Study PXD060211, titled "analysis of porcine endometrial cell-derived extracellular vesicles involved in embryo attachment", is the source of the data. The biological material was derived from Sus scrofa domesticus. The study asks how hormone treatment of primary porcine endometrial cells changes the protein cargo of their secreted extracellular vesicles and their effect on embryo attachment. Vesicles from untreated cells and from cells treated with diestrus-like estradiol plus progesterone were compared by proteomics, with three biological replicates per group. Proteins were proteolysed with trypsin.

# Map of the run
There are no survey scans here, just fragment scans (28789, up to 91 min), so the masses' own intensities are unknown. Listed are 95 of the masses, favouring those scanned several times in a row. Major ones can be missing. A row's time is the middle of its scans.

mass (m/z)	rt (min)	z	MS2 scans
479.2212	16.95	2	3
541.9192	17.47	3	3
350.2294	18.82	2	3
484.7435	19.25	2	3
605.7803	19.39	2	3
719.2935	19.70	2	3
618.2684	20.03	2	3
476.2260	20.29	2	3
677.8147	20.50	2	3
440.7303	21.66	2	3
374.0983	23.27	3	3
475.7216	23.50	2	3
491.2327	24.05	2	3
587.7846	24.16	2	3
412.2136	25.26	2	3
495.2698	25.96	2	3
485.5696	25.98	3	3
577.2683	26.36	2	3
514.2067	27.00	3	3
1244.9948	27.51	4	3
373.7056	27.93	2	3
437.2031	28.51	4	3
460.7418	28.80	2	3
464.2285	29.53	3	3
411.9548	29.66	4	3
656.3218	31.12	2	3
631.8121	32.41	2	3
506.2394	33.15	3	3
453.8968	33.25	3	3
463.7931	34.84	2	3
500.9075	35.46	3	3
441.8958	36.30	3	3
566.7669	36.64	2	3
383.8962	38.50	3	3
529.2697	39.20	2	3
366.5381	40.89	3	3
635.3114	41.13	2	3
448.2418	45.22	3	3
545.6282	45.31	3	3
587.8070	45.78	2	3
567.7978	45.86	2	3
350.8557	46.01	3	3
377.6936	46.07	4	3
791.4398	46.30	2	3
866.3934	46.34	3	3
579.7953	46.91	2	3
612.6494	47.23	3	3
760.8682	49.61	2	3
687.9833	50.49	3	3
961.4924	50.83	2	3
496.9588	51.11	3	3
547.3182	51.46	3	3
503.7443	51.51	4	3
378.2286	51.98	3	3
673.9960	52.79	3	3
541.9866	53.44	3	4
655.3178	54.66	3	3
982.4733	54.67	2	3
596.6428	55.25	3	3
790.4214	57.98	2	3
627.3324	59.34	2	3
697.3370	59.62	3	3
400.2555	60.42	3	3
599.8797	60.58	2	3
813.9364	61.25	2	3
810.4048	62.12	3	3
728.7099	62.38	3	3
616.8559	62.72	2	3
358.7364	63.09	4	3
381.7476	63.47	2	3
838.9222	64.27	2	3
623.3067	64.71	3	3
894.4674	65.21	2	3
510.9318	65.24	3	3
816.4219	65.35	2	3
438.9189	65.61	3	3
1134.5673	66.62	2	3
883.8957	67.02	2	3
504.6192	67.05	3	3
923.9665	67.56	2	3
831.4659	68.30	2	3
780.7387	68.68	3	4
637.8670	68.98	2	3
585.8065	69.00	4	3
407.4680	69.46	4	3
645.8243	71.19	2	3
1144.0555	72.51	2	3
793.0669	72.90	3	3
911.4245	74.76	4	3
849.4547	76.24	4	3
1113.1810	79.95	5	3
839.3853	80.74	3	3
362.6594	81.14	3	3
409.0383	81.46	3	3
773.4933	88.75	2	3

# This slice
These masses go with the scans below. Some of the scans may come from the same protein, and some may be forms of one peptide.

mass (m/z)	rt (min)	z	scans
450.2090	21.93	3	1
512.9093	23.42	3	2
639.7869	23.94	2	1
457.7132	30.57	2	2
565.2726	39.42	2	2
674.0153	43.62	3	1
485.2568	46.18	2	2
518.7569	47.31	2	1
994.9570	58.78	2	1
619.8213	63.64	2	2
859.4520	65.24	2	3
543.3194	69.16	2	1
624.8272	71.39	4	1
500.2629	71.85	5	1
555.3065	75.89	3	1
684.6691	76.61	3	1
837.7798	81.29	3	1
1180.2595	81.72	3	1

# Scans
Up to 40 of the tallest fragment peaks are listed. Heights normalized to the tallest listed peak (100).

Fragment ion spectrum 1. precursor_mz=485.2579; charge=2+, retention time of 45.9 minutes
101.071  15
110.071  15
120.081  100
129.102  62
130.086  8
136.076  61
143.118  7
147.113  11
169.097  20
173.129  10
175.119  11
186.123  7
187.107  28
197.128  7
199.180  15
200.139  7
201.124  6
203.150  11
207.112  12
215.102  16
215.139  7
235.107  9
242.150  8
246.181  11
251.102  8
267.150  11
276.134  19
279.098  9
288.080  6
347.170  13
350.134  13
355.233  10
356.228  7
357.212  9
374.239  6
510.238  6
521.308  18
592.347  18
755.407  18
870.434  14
Call: VDYAFQVK, probability 99%
From: C4a anaphylatoxin (A0A8D1JAI8)
Peak labels: 147.11 [y1] | 246.18 [y2] | 374.24 [y3] | 521.31 [y4] | 592.35 [y5] | 755.41 [y6] | 870.43 [y7] | 215.10 [b2] | 129.10 [y1-H2O] | 130.09 [y1-NH3] | 356.23 [y3-H2O] | 357.21 [y3-NH3] | 187.11 [a2] | 207.11 [int. YA-CO] | 235.11 [int. YA] | 251.10 [int. DY-CO] | 276.13 [int. FQ] | 279.10 [int. DY] | 347.17 [int. AFQ] | 350.13 [int. DYA] | 510.24 [int. YAFQ] | 101.07 [imm(Q)] | 120.08 [imm(F)] | 136.08 [imm(Y)]

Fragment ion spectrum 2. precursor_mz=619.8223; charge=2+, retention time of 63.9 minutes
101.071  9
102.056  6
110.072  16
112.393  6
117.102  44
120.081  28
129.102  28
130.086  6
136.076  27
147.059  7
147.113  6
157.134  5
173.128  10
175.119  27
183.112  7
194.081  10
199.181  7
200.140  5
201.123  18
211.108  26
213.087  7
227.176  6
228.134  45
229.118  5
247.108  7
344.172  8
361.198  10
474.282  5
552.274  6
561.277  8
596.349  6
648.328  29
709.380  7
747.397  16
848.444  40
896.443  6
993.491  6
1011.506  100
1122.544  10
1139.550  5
Call: VQYTVC[+71.0371]IWR, probability 90%
From: C4a anaphylatoxin (A0A8D1JAI8)
Peak labels: 175.12 [y1] | 361.20 [y2] | 474.28 [y3] | 648.33 [y4] | 747.40 [y5] | 848.44 [y6] | 1011.51 [y7] | 228.13 [b2] | 344.17 [y2-NH3] | 993.49 [y7-H2O] | 1122.54 [y8-NH3] | 561.28 [y8-H2O++] | 211.11 [b2-NH3] | 200.14 [a2] | 173.13 [int. TV-CO] | 183.11 [int. TV-H2O] | 201.12 [int. TV] | 101.07 [imm(Q)] | 136.08 [imm(Y)]

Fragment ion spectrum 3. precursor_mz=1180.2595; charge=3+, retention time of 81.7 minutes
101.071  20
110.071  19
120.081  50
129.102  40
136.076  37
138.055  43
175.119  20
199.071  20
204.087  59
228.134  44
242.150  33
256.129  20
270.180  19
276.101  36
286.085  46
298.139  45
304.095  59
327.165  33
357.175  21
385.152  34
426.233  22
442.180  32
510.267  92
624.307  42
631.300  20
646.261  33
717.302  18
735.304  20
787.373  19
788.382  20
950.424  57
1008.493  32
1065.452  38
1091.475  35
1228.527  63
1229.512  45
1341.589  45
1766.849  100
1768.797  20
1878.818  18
Call: EC[+71.0371]VGFGAVQEVAIGLVQPASAVLYDYYNPEHK via the M+1 peak, probability 90%
From: C4a anaphylatoxin (A0A8D1JAI8)
Peak labels: 510.27 [y4] | 624.31 [y5] | 787.37 [y6] | 950.42 [y7] | 1065.45 [y8] | 1228.53 [y9] | 1341.59 [y10] | 1766.85 [y15] | 304.10 [b2] | 735.30 [b7] | 1091.48 [b10] | 129.10 [y1-H2O] | 286.09 [b2-H2O] | 385.15 [b3-H2O] | 442.18 [b4-H2O] | 646.26 [b6-H2O] | 717.30 [b7-H2O] | 276.10 [a2] | 228.13 [int. VQ] | 242.15 [int. AIG] | 256.13 [int. PAS] | 270.18 [int. GLV] | 327.17 [int. PASA] | 357.18 [int. VQE] | 426.23 [int. PASAV] | 101.07 [imm(Q)] | 110.07 [imm(H)] | 120.08 [imm(F)] | 136.08 [imm(Y)] | 788.38 [y6 13C]

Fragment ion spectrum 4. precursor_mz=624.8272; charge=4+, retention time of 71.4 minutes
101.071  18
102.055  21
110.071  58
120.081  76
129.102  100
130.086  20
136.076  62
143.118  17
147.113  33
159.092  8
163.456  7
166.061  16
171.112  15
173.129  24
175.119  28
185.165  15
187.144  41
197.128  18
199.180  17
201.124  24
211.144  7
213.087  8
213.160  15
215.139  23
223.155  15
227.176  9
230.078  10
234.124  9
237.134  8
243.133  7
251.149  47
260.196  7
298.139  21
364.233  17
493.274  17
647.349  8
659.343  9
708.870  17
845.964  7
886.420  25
Call: LHLEPGKEYLIM(ox)GLDGTTHDLK, probability 90%
From: C4a anaphylatoxin (A0A8D1JAI8)
Peak labels: 147.11 [y1] | 260.20 [y2] | 886.42 [y8] | 251.15 [b2] | 364.23 [b3] | 493.27 [b4] | 647.35 [b6] | 129.10 [y1-H2O] | 130.09 [y1-NH3] | 223.16 [a2] | 102.06 [imm(E)] | 110.07 [imm(H)] | 136.08 [imm(Y)]

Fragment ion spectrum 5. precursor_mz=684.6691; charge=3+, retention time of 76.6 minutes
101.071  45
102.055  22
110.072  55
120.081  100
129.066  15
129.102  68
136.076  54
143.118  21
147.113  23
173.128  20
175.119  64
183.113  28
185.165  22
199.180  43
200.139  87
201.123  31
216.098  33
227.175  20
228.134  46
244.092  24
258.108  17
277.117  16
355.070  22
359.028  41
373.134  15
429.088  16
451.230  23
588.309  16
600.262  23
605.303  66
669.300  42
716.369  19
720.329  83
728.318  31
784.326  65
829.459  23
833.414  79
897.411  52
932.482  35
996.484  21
Call: NLDQEQLSQVLDAM(ox)FER, probability 90%
From: cAMP-dependent protein kinase type II-alpha regulatory subunit (PRKAR2A, C1PIG4)
Peak labels: 175.12 [y1] | 451.23 [y3] | 669.30 [y5] | 784.33 [y6] | 897.41 [y7] | 996.48 [y8] | 228.13 [b2] | 600.26 [b5] | 728.32 [b6] | 605.30 [y5-CH4SO] | 720.33 [y6-CH4SO] | 833.41 [y7-CH4SO] | 932.48 [y8-CH4SO] | 200.14 [a2] | 373.13 [int. DQE] | 101.07 [imm(Q)] | 102.06 [imm(E)] | 120.08 [imm(F)]

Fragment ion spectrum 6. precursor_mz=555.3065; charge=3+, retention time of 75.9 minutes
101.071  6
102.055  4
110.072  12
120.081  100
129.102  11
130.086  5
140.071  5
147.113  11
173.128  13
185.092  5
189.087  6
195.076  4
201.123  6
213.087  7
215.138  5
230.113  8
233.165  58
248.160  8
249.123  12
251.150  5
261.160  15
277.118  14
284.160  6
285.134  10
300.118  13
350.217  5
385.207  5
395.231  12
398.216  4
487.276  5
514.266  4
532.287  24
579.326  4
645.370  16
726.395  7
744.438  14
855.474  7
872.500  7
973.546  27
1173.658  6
Call: LFETSITQVLHFTK, probability 99%
From: C4a anaphylatoxin (A0A8D1JAI8)
Peak labels: 147.11 [y1] | 248.16 [y2] | 395.23 [y3] | 532.29 [y4] | 645.37 [y5] | 744.44 [y6] | 872.50 [y7] | 973.55 [y8] | 487.28 [y8++] | 1173.66 [y10] | 261.16 [b2] | 129.10 [y1-H2O] | 130.09 [y1-NH3] | 855.47 [y7-NH3] | 233.17 [a2] | 173.13 [int. SI-CO] | 189.09 [int. TS] | 201.12 [int. SI] | 215.14 [int. IT] | 230.11 [int. TQ] | 249.12 [int. FT] | 251.15 [int. LH] | 277.12 [int. FE] | 285.13 [int. HF] | 350.22 [int. VLH] | 398.22 [int. LHF] | 101.07 [imm(Q)] | 102.06 [imm(E)] | 110.07 [imm(H)] | 120.08 [imm(F)]

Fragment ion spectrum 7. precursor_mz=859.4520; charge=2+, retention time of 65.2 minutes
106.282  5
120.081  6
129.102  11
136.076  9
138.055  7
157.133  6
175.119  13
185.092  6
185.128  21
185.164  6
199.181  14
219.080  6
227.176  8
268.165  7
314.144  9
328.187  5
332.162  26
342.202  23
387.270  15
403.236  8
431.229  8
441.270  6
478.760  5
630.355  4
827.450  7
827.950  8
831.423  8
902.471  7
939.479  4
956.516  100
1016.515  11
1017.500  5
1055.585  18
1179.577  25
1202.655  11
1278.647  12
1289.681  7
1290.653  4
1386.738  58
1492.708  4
Call: IAM(ox)PSFVPTQQDVLR, probability 99%
From: Guanine nucleotide-binding protein subunit alpha (GNA14, A4L2Z4)
Peak labels: 175.12 [y1] | 387.27 [y3] | 630.36 [y5] | 956.52 [y8] | 478.76 [y8++] | 1055.59 [y9] | 1202.66 [y10] | 1289.68 [y11] | 1386.74 [y12] | 185.13 [b2] | 332.16 [b3] | 939.48 [y8-NH3] | 268.17 [b3-CH4SO] | 157.13 [a2] | 827.45 [p-CH4SO++] | 185.09 [int. PS] | 219.08 [int. AM(ox)] | 328.19 [int. DVL] | 431.23 [int. PSFV] | 120.08 [imm(F)] | 827.95 [p-CH4SO++ 13C]

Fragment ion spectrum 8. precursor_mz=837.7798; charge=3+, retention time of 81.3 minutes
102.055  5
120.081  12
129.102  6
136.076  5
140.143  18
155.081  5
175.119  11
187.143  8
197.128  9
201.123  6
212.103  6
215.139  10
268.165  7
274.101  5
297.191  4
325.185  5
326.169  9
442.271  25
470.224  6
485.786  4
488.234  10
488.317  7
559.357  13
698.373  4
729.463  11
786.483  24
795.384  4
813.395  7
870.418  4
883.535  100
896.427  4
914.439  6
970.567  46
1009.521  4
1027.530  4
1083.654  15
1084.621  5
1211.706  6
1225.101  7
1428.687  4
Call: LTASDPLDTLGSEGALSPGGLASLLR, probability 99%
From: C4a anaphylatoxin (A0A8D1JAI8)
Peak labels: 175.12 [y1] | 488.32 [y4] | 559.36 [y5] | 729.46 [y7] | 786.48 [y8] | 883.54 [y9] | 442.27 [y9++] | 970.57 [y10] | 485.79 [y10++] | 1083.65 [y11] | 1211.71 [y13] | 215.14 [b2] | 488.23 [b5] | 698.37 [b7] | 813.40 [b8] | 914.44 [b9] | 1027.53 [b10] | 1428.69 [b15] | 197.13 [b2-H2O] | 268.17 [b3-H2O] | 470.22 [b5-H2O] | 795.38 [b8-H2O] | 896.43 [b9-H2O] | 1009.52 [b10-H2O] | 187.14 [a2] | 155.08 [int. PG] | 201.12 [int. LS] | 212.10 [int. PGG] | 274.10 [int. ASD] | 325.19 [int. PGGL] | 326.17 [int. DPL] | 102.06 [imm(E)]

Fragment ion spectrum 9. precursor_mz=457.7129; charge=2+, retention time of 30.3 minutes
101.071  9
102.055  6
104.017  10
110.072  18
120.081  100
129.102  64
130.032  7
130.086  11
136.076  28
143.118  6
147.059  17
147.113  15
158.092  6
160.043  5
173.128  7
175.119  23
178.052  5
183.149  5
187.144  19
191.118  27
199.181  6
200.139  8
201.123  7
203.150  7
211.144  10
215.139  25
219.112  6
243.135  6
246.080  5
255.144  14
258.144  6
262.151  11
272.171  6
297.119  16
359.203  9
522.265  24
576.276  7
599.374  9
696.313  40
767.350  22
Call: FAC[+71.0371]YSPR, probability 90%
From: C4a anaphylatoxin (A0A8D1JAI8)
Peak labels: 175.12 [y1] | 272.17 [y2] | 359.20 [y3] | 522.27 [y4] | 696.31 [y5] | 767.35 [y6] | 219.11 [b2] | 158.09 [y1-NH3] | 255.14 [y2-NH3] | 191.12 [a2] | 120.08 [imm(F)] | 136.08 [imm(Y)]

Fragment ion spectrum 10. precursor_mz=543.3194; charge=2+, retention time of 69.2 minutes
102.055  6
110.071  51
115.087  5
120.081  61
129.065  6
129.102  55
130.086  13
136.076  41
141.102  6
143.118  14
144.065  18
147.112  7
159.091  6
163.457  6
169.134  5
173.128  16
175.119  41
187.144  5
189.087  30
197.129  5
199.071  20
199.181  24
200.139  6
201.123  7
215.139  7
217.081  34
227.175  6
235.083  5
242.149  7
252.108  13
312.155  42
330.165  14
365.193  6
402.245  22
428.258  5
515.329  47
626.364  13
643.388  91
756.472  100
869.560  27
Call: DTILQLNLR, probability 99%
From: Guanine nucleotide-binding protein subunit alpha (GNA14, A4L2Z4)
Peak labels: 175.12 [y1] | 402.25 [y3] | 515.33 [y4] | 643.39 [y5] | 756.47 [y6] | 869.56 [y7] | 217.08 [b2] | 330.17 [b3] | 626.36 [y5-NH3] | 199.07 [b2-H2O] | 312.16 [b3-H2O] | 189.09 [a2] | 187.14 [int. TI-CO] | 197.13 [int. TI-H2O] | 199.18 [int. IL-CO] | 215.14 [int. TI] | 227.18 [int. IL] | 242.15 [int. LQ]

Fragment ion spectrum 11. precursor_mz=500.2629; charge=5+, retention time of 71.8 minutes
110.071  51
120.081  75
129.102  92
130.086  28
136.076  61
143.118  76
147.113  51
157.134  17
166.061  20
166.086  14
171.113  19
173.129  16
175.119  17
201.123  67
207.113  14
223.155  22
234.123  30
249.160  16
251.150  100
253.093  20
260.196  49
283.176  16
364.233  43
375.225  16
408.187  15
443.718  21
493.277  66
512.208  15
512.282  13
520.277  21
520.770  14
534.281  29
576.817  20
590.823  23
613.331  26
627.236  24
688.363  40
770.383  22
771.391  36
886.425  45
Call: LHLEPGKEYLIM(ox)GLDGTTHDLK via the M+1 peak, probability 99%
From: C4a anaphylatoxin (A0A8D1JAI8)
Peak labels: 147.11 [y1] | 260.20 [y2] | 375.23 [y3] | 512.28 [y4] | 613.33 [y5] | 771.39 [y7] | 886.43 [y8] | 443.72 [y8++] | 251.15 [b2] | 364.23 [b3] | 493.28 [b4] | 534.28 [b9++] | 590.82 [b10++] | 129.10 [y1-H2O] | 130.09 [y1-NH3] | 223.16 [a2] | 143.12 [int. GL-CO] | 171.11 [int. GL] | 253.09 [int. HD] | 283.18 [int. PGK] | 688.36 [int. PGKEYL] | 110.07 [imm(H)] | 136.08 [imm(Y)]

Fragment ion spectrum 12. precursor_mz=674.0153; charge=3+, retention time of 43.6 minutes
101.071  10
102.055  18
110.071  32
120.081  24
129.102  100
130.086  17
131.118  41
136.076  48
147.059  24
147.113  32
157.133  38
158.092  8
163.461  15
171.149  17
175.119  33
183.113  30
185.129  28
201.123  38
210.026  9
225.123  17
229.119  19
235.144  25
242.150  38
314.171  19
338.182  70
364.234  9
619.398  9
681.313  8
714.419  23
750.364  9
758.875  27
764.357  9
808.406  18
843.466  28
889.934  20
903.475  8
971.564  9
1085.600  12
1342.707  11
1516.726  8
Call: IQYVC[+71.0371]EQNKENAQLIR, probability 90%
From: Guanine nucleotide-binding protein subunit alpha (GNA14, A4L2Z4)
Peak labels: 175.12 [y1] | 714.42 [y6] | 843.47 [y7] | 971.56 [y8] | 1085.60 [y9] | 1342.71 [y11] | 1516.73 [y12] | 758.88 [y12++] | 808.41 [y13++] | 889.93 [y14++] | 242.15 [b2] | 158.09 [y1-NH3] | 750.36 [y12-NH3++] | 225.12 [b2-NH3] | 101.07 [imm(Q)] | 102.06 [imm(E)] | 136.08 [imm(Y)]

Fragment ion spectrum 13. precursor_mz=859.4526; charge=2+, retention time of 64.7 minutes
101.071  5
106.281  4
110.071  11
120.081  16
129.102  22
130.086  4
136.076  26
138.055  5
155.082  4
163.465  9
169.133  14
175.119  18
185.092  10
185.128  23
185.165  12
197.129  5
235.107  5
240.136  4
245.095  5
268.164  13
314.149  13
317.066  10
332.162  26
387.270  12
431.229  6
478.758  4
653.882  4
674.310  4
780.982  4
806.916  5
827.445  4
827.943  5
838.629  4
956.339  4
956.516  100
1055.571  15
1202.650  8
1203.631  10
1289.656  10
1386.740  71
The same precursor as scan 7. Shared peaks include that scan's b3, y1, y3, y8, y8++, y9, y10 and y12.
Call: IAM(ox)PSFVPTQQDVLR, probability 99%
From: Guanine nucleotide-binding protein subunit alpha (GNA14, A4L2Z4)
Peak labels: 175.12 [y1] | 387.27 [y3] | 956.52 [y8] | 478.76 [y8++] | 1055.57 [y9] | 1202.65 [y10] | 1386.74 [y12] | 185.13 [b2] | 332.16 [b3] | 268.16 [b3-CH4SO] | 314.15 [b3-H2O] | 827.45 [p-CH4SO++] | 169.13 [int. VP-CO] | 185.09 [int. PS] | 197.13 [int. VP] | 235.11 [int. SF] | 245.10 [int. M(ox)P] | 431.23 [int. PSFV] | 101.07 [imm(Q)] | 120.08 [imm(F)] | 827.94 [p-CH4SO++ 13C]

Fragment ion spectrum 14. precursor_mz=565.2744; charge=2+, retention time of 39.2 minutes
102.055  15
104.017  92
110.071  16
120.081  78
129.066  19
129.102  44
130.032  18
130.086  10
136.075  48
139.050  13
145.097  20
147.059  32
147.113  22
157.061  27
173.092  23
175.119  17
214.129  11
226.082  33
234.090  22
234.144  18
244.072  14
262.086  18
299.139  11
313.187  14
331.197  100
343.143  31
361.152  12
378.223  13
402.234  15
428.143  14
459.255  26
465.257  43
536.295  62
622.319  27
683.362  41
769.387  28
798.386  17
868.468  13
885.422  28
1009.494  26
Call: C[+71.0371]SVFYGAPSK, probability 90%
From: C4a anaphylatoxin (A0A8D1JAI8)
Peak labels: 147.11 [y1] | 234.14 [y2] | 331.20 [y3] | 402.23 [y4] | 459.26 [y5] | 622.32 [y6] | 769.39 [y7] | 262.09 [b2] | 361.15 [b3] | 129.10 [y1-H2O] | 130.09 [y1-NH3] | 313.19 [y3-H2O] | 244.07 [b2-H2O] | 343.14 [b3-H2O] | 147.06 [a1] | 234.09 [a2] | 129.07 [int. GA] | 120.08 [imm(F)] | 136.08 [imm(Y)]

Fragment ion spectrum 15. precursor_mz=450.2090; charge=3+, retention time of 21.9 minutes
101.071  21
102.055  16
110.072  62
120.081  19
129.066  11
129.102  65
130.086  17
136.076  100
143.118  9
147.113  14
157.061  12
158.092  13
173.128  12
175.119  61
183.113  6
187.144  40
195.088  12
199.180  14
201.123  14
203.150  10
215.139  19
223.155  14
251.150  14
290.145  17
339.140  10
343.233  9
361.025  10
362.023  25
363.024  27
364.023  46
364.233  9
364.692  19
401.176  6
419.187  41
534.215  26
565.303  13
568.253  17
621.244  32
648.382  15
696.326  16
Call: IIHGSGYSDEDR, probability 99%
From: Guanine nucleotide-binding protein subunit alpha (GNA14, A4L2Z4)
Peak labels: 175.12 [y1] | 290.15 [y2] | 419.19 [y3] | 534.22 [y4] | 621.24 [y5] | 364.23 [b3] | 565.30 [b6] | 364.69 [b7++] | 158.09 [y1-NH3] | 401.18 [y3-H2O] | 199.18 [a2] | 195.09 [int. HG] | 223.16 [int. IH-CO] | 251.15 [int. IH] | 339.14 [int. HGSG] | 102.06 [imm(E)] | 110.07 [imm(H)] | 136.08 [imm(Y)]

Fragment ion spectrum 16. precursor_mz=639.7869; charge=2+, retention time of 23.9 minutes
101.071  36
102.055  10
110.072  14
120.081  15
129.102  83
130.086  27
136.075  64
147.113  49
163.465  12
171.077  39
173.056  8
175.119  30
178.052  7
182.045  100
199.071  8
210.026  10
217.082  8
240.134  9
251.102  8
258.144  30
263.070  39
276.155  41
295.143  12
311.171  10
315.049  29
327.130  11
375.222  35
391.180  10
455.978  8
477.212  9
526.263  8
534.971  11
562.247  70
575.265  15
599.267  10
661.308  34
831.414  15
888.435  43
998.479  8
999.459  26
Call: DM(ox)QGGLVGNDEK, probability 99%
From: C4a anaphylatoxin (A0A8D1JAI8)
Peak labels: 147.11 [y1] | 276.16 [y2] | 391.18 [y3] | 562.25 [y5] | 661.31 [y6] | 831.41 [y8] | 888.44 [y9] | 263.07 [b2] | 129.10 [y1-H2O] | 130.09 [y1-NH3] | 258.14 [y2-H2O] | 998.48 [y10-H2O] | 999.46 [y10-NH3] | 199.07 [b2-CH4SO] | 327.13 [b3-CH4SO] | 101.07 [imm(Q)] | 102.06 [imm(E)]

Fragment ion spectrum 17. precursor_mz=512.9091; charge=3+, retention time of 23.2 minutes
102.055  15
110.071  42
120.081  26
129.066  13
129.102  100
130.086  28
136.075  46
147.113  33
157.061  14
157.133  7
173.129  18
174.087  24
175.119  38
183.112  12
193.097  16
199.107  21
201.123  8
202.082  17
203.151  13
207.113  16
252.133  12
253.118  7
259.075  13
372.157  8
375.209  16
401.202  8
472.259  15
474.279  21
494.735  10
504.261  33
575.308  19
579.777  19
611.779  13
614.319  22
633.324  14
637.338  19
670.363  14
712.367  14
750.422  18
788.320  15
Call: NSIAYM(ox)EHASGNVK, probability 90%
From: Collagen type III alpha 1 chain (COL3A1, A0A8D2BLC3)
Peak labels: 147.11 [y1] | 575.31 [y6] | 712.37 [y7] | 494.74 [y9++] | 611.78 [y11++] | 202.08 [b2] | 129.10 [y1-H2O] | 130.09 [y1-NH3] | 579.78 [y11-CH4SO++] | 174.09 [a2] | 102.06 [imm(E)] | 110.07 [imm(H)] | 136.08 [imm(Y)]

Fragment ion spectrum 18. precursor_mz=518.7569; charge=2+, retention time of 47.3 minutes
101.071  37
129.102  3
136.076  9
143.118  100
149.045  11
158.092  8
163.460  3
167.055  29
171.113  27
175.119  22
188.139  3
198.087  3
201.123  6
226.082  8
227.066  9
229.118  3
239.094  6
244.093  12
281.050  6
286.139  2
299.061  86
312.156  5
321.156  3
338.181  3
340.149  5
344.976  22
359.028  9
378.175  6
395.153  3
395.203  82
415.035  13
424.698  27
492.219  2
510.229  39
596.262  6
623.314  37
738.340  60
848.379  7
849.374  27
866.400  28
Call: GLQDLDGYR, probability 99%
From: C4a anaphylatoxin (A0A8D1JAI8)
Peak labels: 175.12 [y1] | 338.18 [y2] | 395.20 [y3] | 510.23 [y4] | 623.31 [y5] | 738.34 [y6] | 866.40 [y7] | 171.11 [b2] | 158.09 [y1-NH3] | 321.16 [y2-NH3] | 378.18 [y3-NH3] | 492.22 [y4-H2O] | 849.37 [y7-NH3] | 424.70 [y7-H2O++] | 143.12 [a2] | 201.12 [int. DL-CO] | 229.12 [int. DL] | 244.09 [int. QD] | 286.14 [int. LDG] | 101.07 [imm(Q)] | 136.08 [imm(Y)]

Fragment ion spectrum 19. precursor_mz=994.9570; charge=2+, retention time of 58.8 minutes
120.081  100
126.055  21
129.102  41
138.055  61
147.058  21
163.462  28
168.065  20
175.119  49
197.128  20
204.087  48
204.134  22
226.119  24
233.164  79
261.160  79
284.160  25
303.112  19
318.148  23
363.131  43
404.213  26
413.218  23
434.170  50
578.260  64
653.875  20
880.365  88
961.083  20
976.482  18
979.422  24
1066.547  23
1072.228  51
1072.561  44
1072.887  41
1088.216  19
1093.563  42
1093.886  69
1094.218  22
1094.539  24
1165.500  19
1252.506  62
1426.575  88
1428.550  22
Call: FLSTLC[+71.0371]SADVC[+71.0371]QC[+71.0371]AEGK via the M+1 peak, probability 90%
From: C4a anaphylatoxin (A0A8D1JAI8)
Peak labels: 204.13 [y2] | 404.21 [y4] | 578.26 [y5] | 880.37 [y7] | 1165.50 [y10] | 1426.58 [y12] | 261.16 [b2] | 129.10 [y1-H2O] | 233.16 [a2] | 303.11 [int. C[+71.0371]Q] | 120.08 [imm(F)]

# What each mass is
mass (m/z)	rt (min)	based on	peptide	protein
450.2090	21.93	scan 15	IIHGSGYSDEDR	GNA14
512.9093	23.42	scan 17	NSIAYM(ox)EHASGNVK	COL3A1
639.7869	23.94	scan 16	DM(ox)QGGLVGNDEK	C4a anaphylatoxin (A0A8D1JAI8)
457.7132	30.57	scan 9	FAC[+71.0371]YSPR	C4a anaphylatoxin (A0A8D1JAI8)
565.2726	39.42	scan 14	C[+71.0371]SVFYGAPSK	C4a anaphylatoxin (A0A8D1JAI8)
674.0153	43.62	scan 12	IQYVC[+71.0371]EQNKENAQLIR	GNA14
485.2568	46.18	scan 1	VDYAFQVK	C4a anaphylatoxin (A0A8D1JAI8)
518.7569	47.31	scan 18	GLQDLDGYR	C4a anaphylatoxin (A0A8D1JAI8)
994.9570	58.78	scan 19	FLSTLC[+71.0371]SADVC[+71.0371]QC[+71.0371]AEGK via the M+1 peak	C4a anaphylatoxin (A0A8D1JAI8)
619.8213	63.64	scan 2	VQYTVC[+71.0371]IWR	C4a anaphylatoxin (A0A8D1JAI8)
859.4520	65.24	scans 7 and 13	IAM(ox)PSFVPTQQDVLR	GNA14
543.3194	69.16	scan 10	DTILQLNLR	GNA14
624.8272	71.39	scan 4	LHLEPGKEYLIM(ox)GLDGTTHDLK	C4a anaphylatoxin (A0A8D1JAI8)
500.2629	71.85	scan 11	LHLEPGKEYLIM(ox)GLDGTTHDLK via the M+1 peak	C4a anaphylatoxin (A0A8D1JAI8)
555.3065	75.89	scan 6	LFETSITQVLHFTK	C4a anaphylatoxin (A0A8D1JAI8)
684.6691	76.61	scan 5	NLDQEQLSQVLDAM(ox)FER	PRKAR2A
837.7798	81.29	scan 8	LTASDPLDTLGSEGALSPGGLASLLR	C4a anaphylatoxin (A0A8D1JAI8)
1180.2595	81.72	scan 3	EC[+71.0371]VGFGAVQEVAIGLVQPASAVLYDYYNPEHK via the M+1 peak	C4a anaphylatoxin (A0A8D1JAI8)

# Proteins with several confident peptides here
- Scans 1, 2, 3, 4, 6, 8, 9, 11, 14, 16, 18 and 19: 11 peptides of C4a anaphylatoxin (A0A8D1JAI8). These scans cover residues 978-1003, 1125-1136, 1463-1471, 1581-1622, 1625-1641, 1652-1660, 1663-1677, 1689-1702 and 1722-1743 of its 1791 residues.
- Scans 7, 10, 12, 13 and 15: 4 peptides of Guanine nucleotide-binding protein subunit alpha (GNA14, A4L2Z4). These scans cover residues 57-68, 95-110, 163-177 and 342-350 of its 355 residues.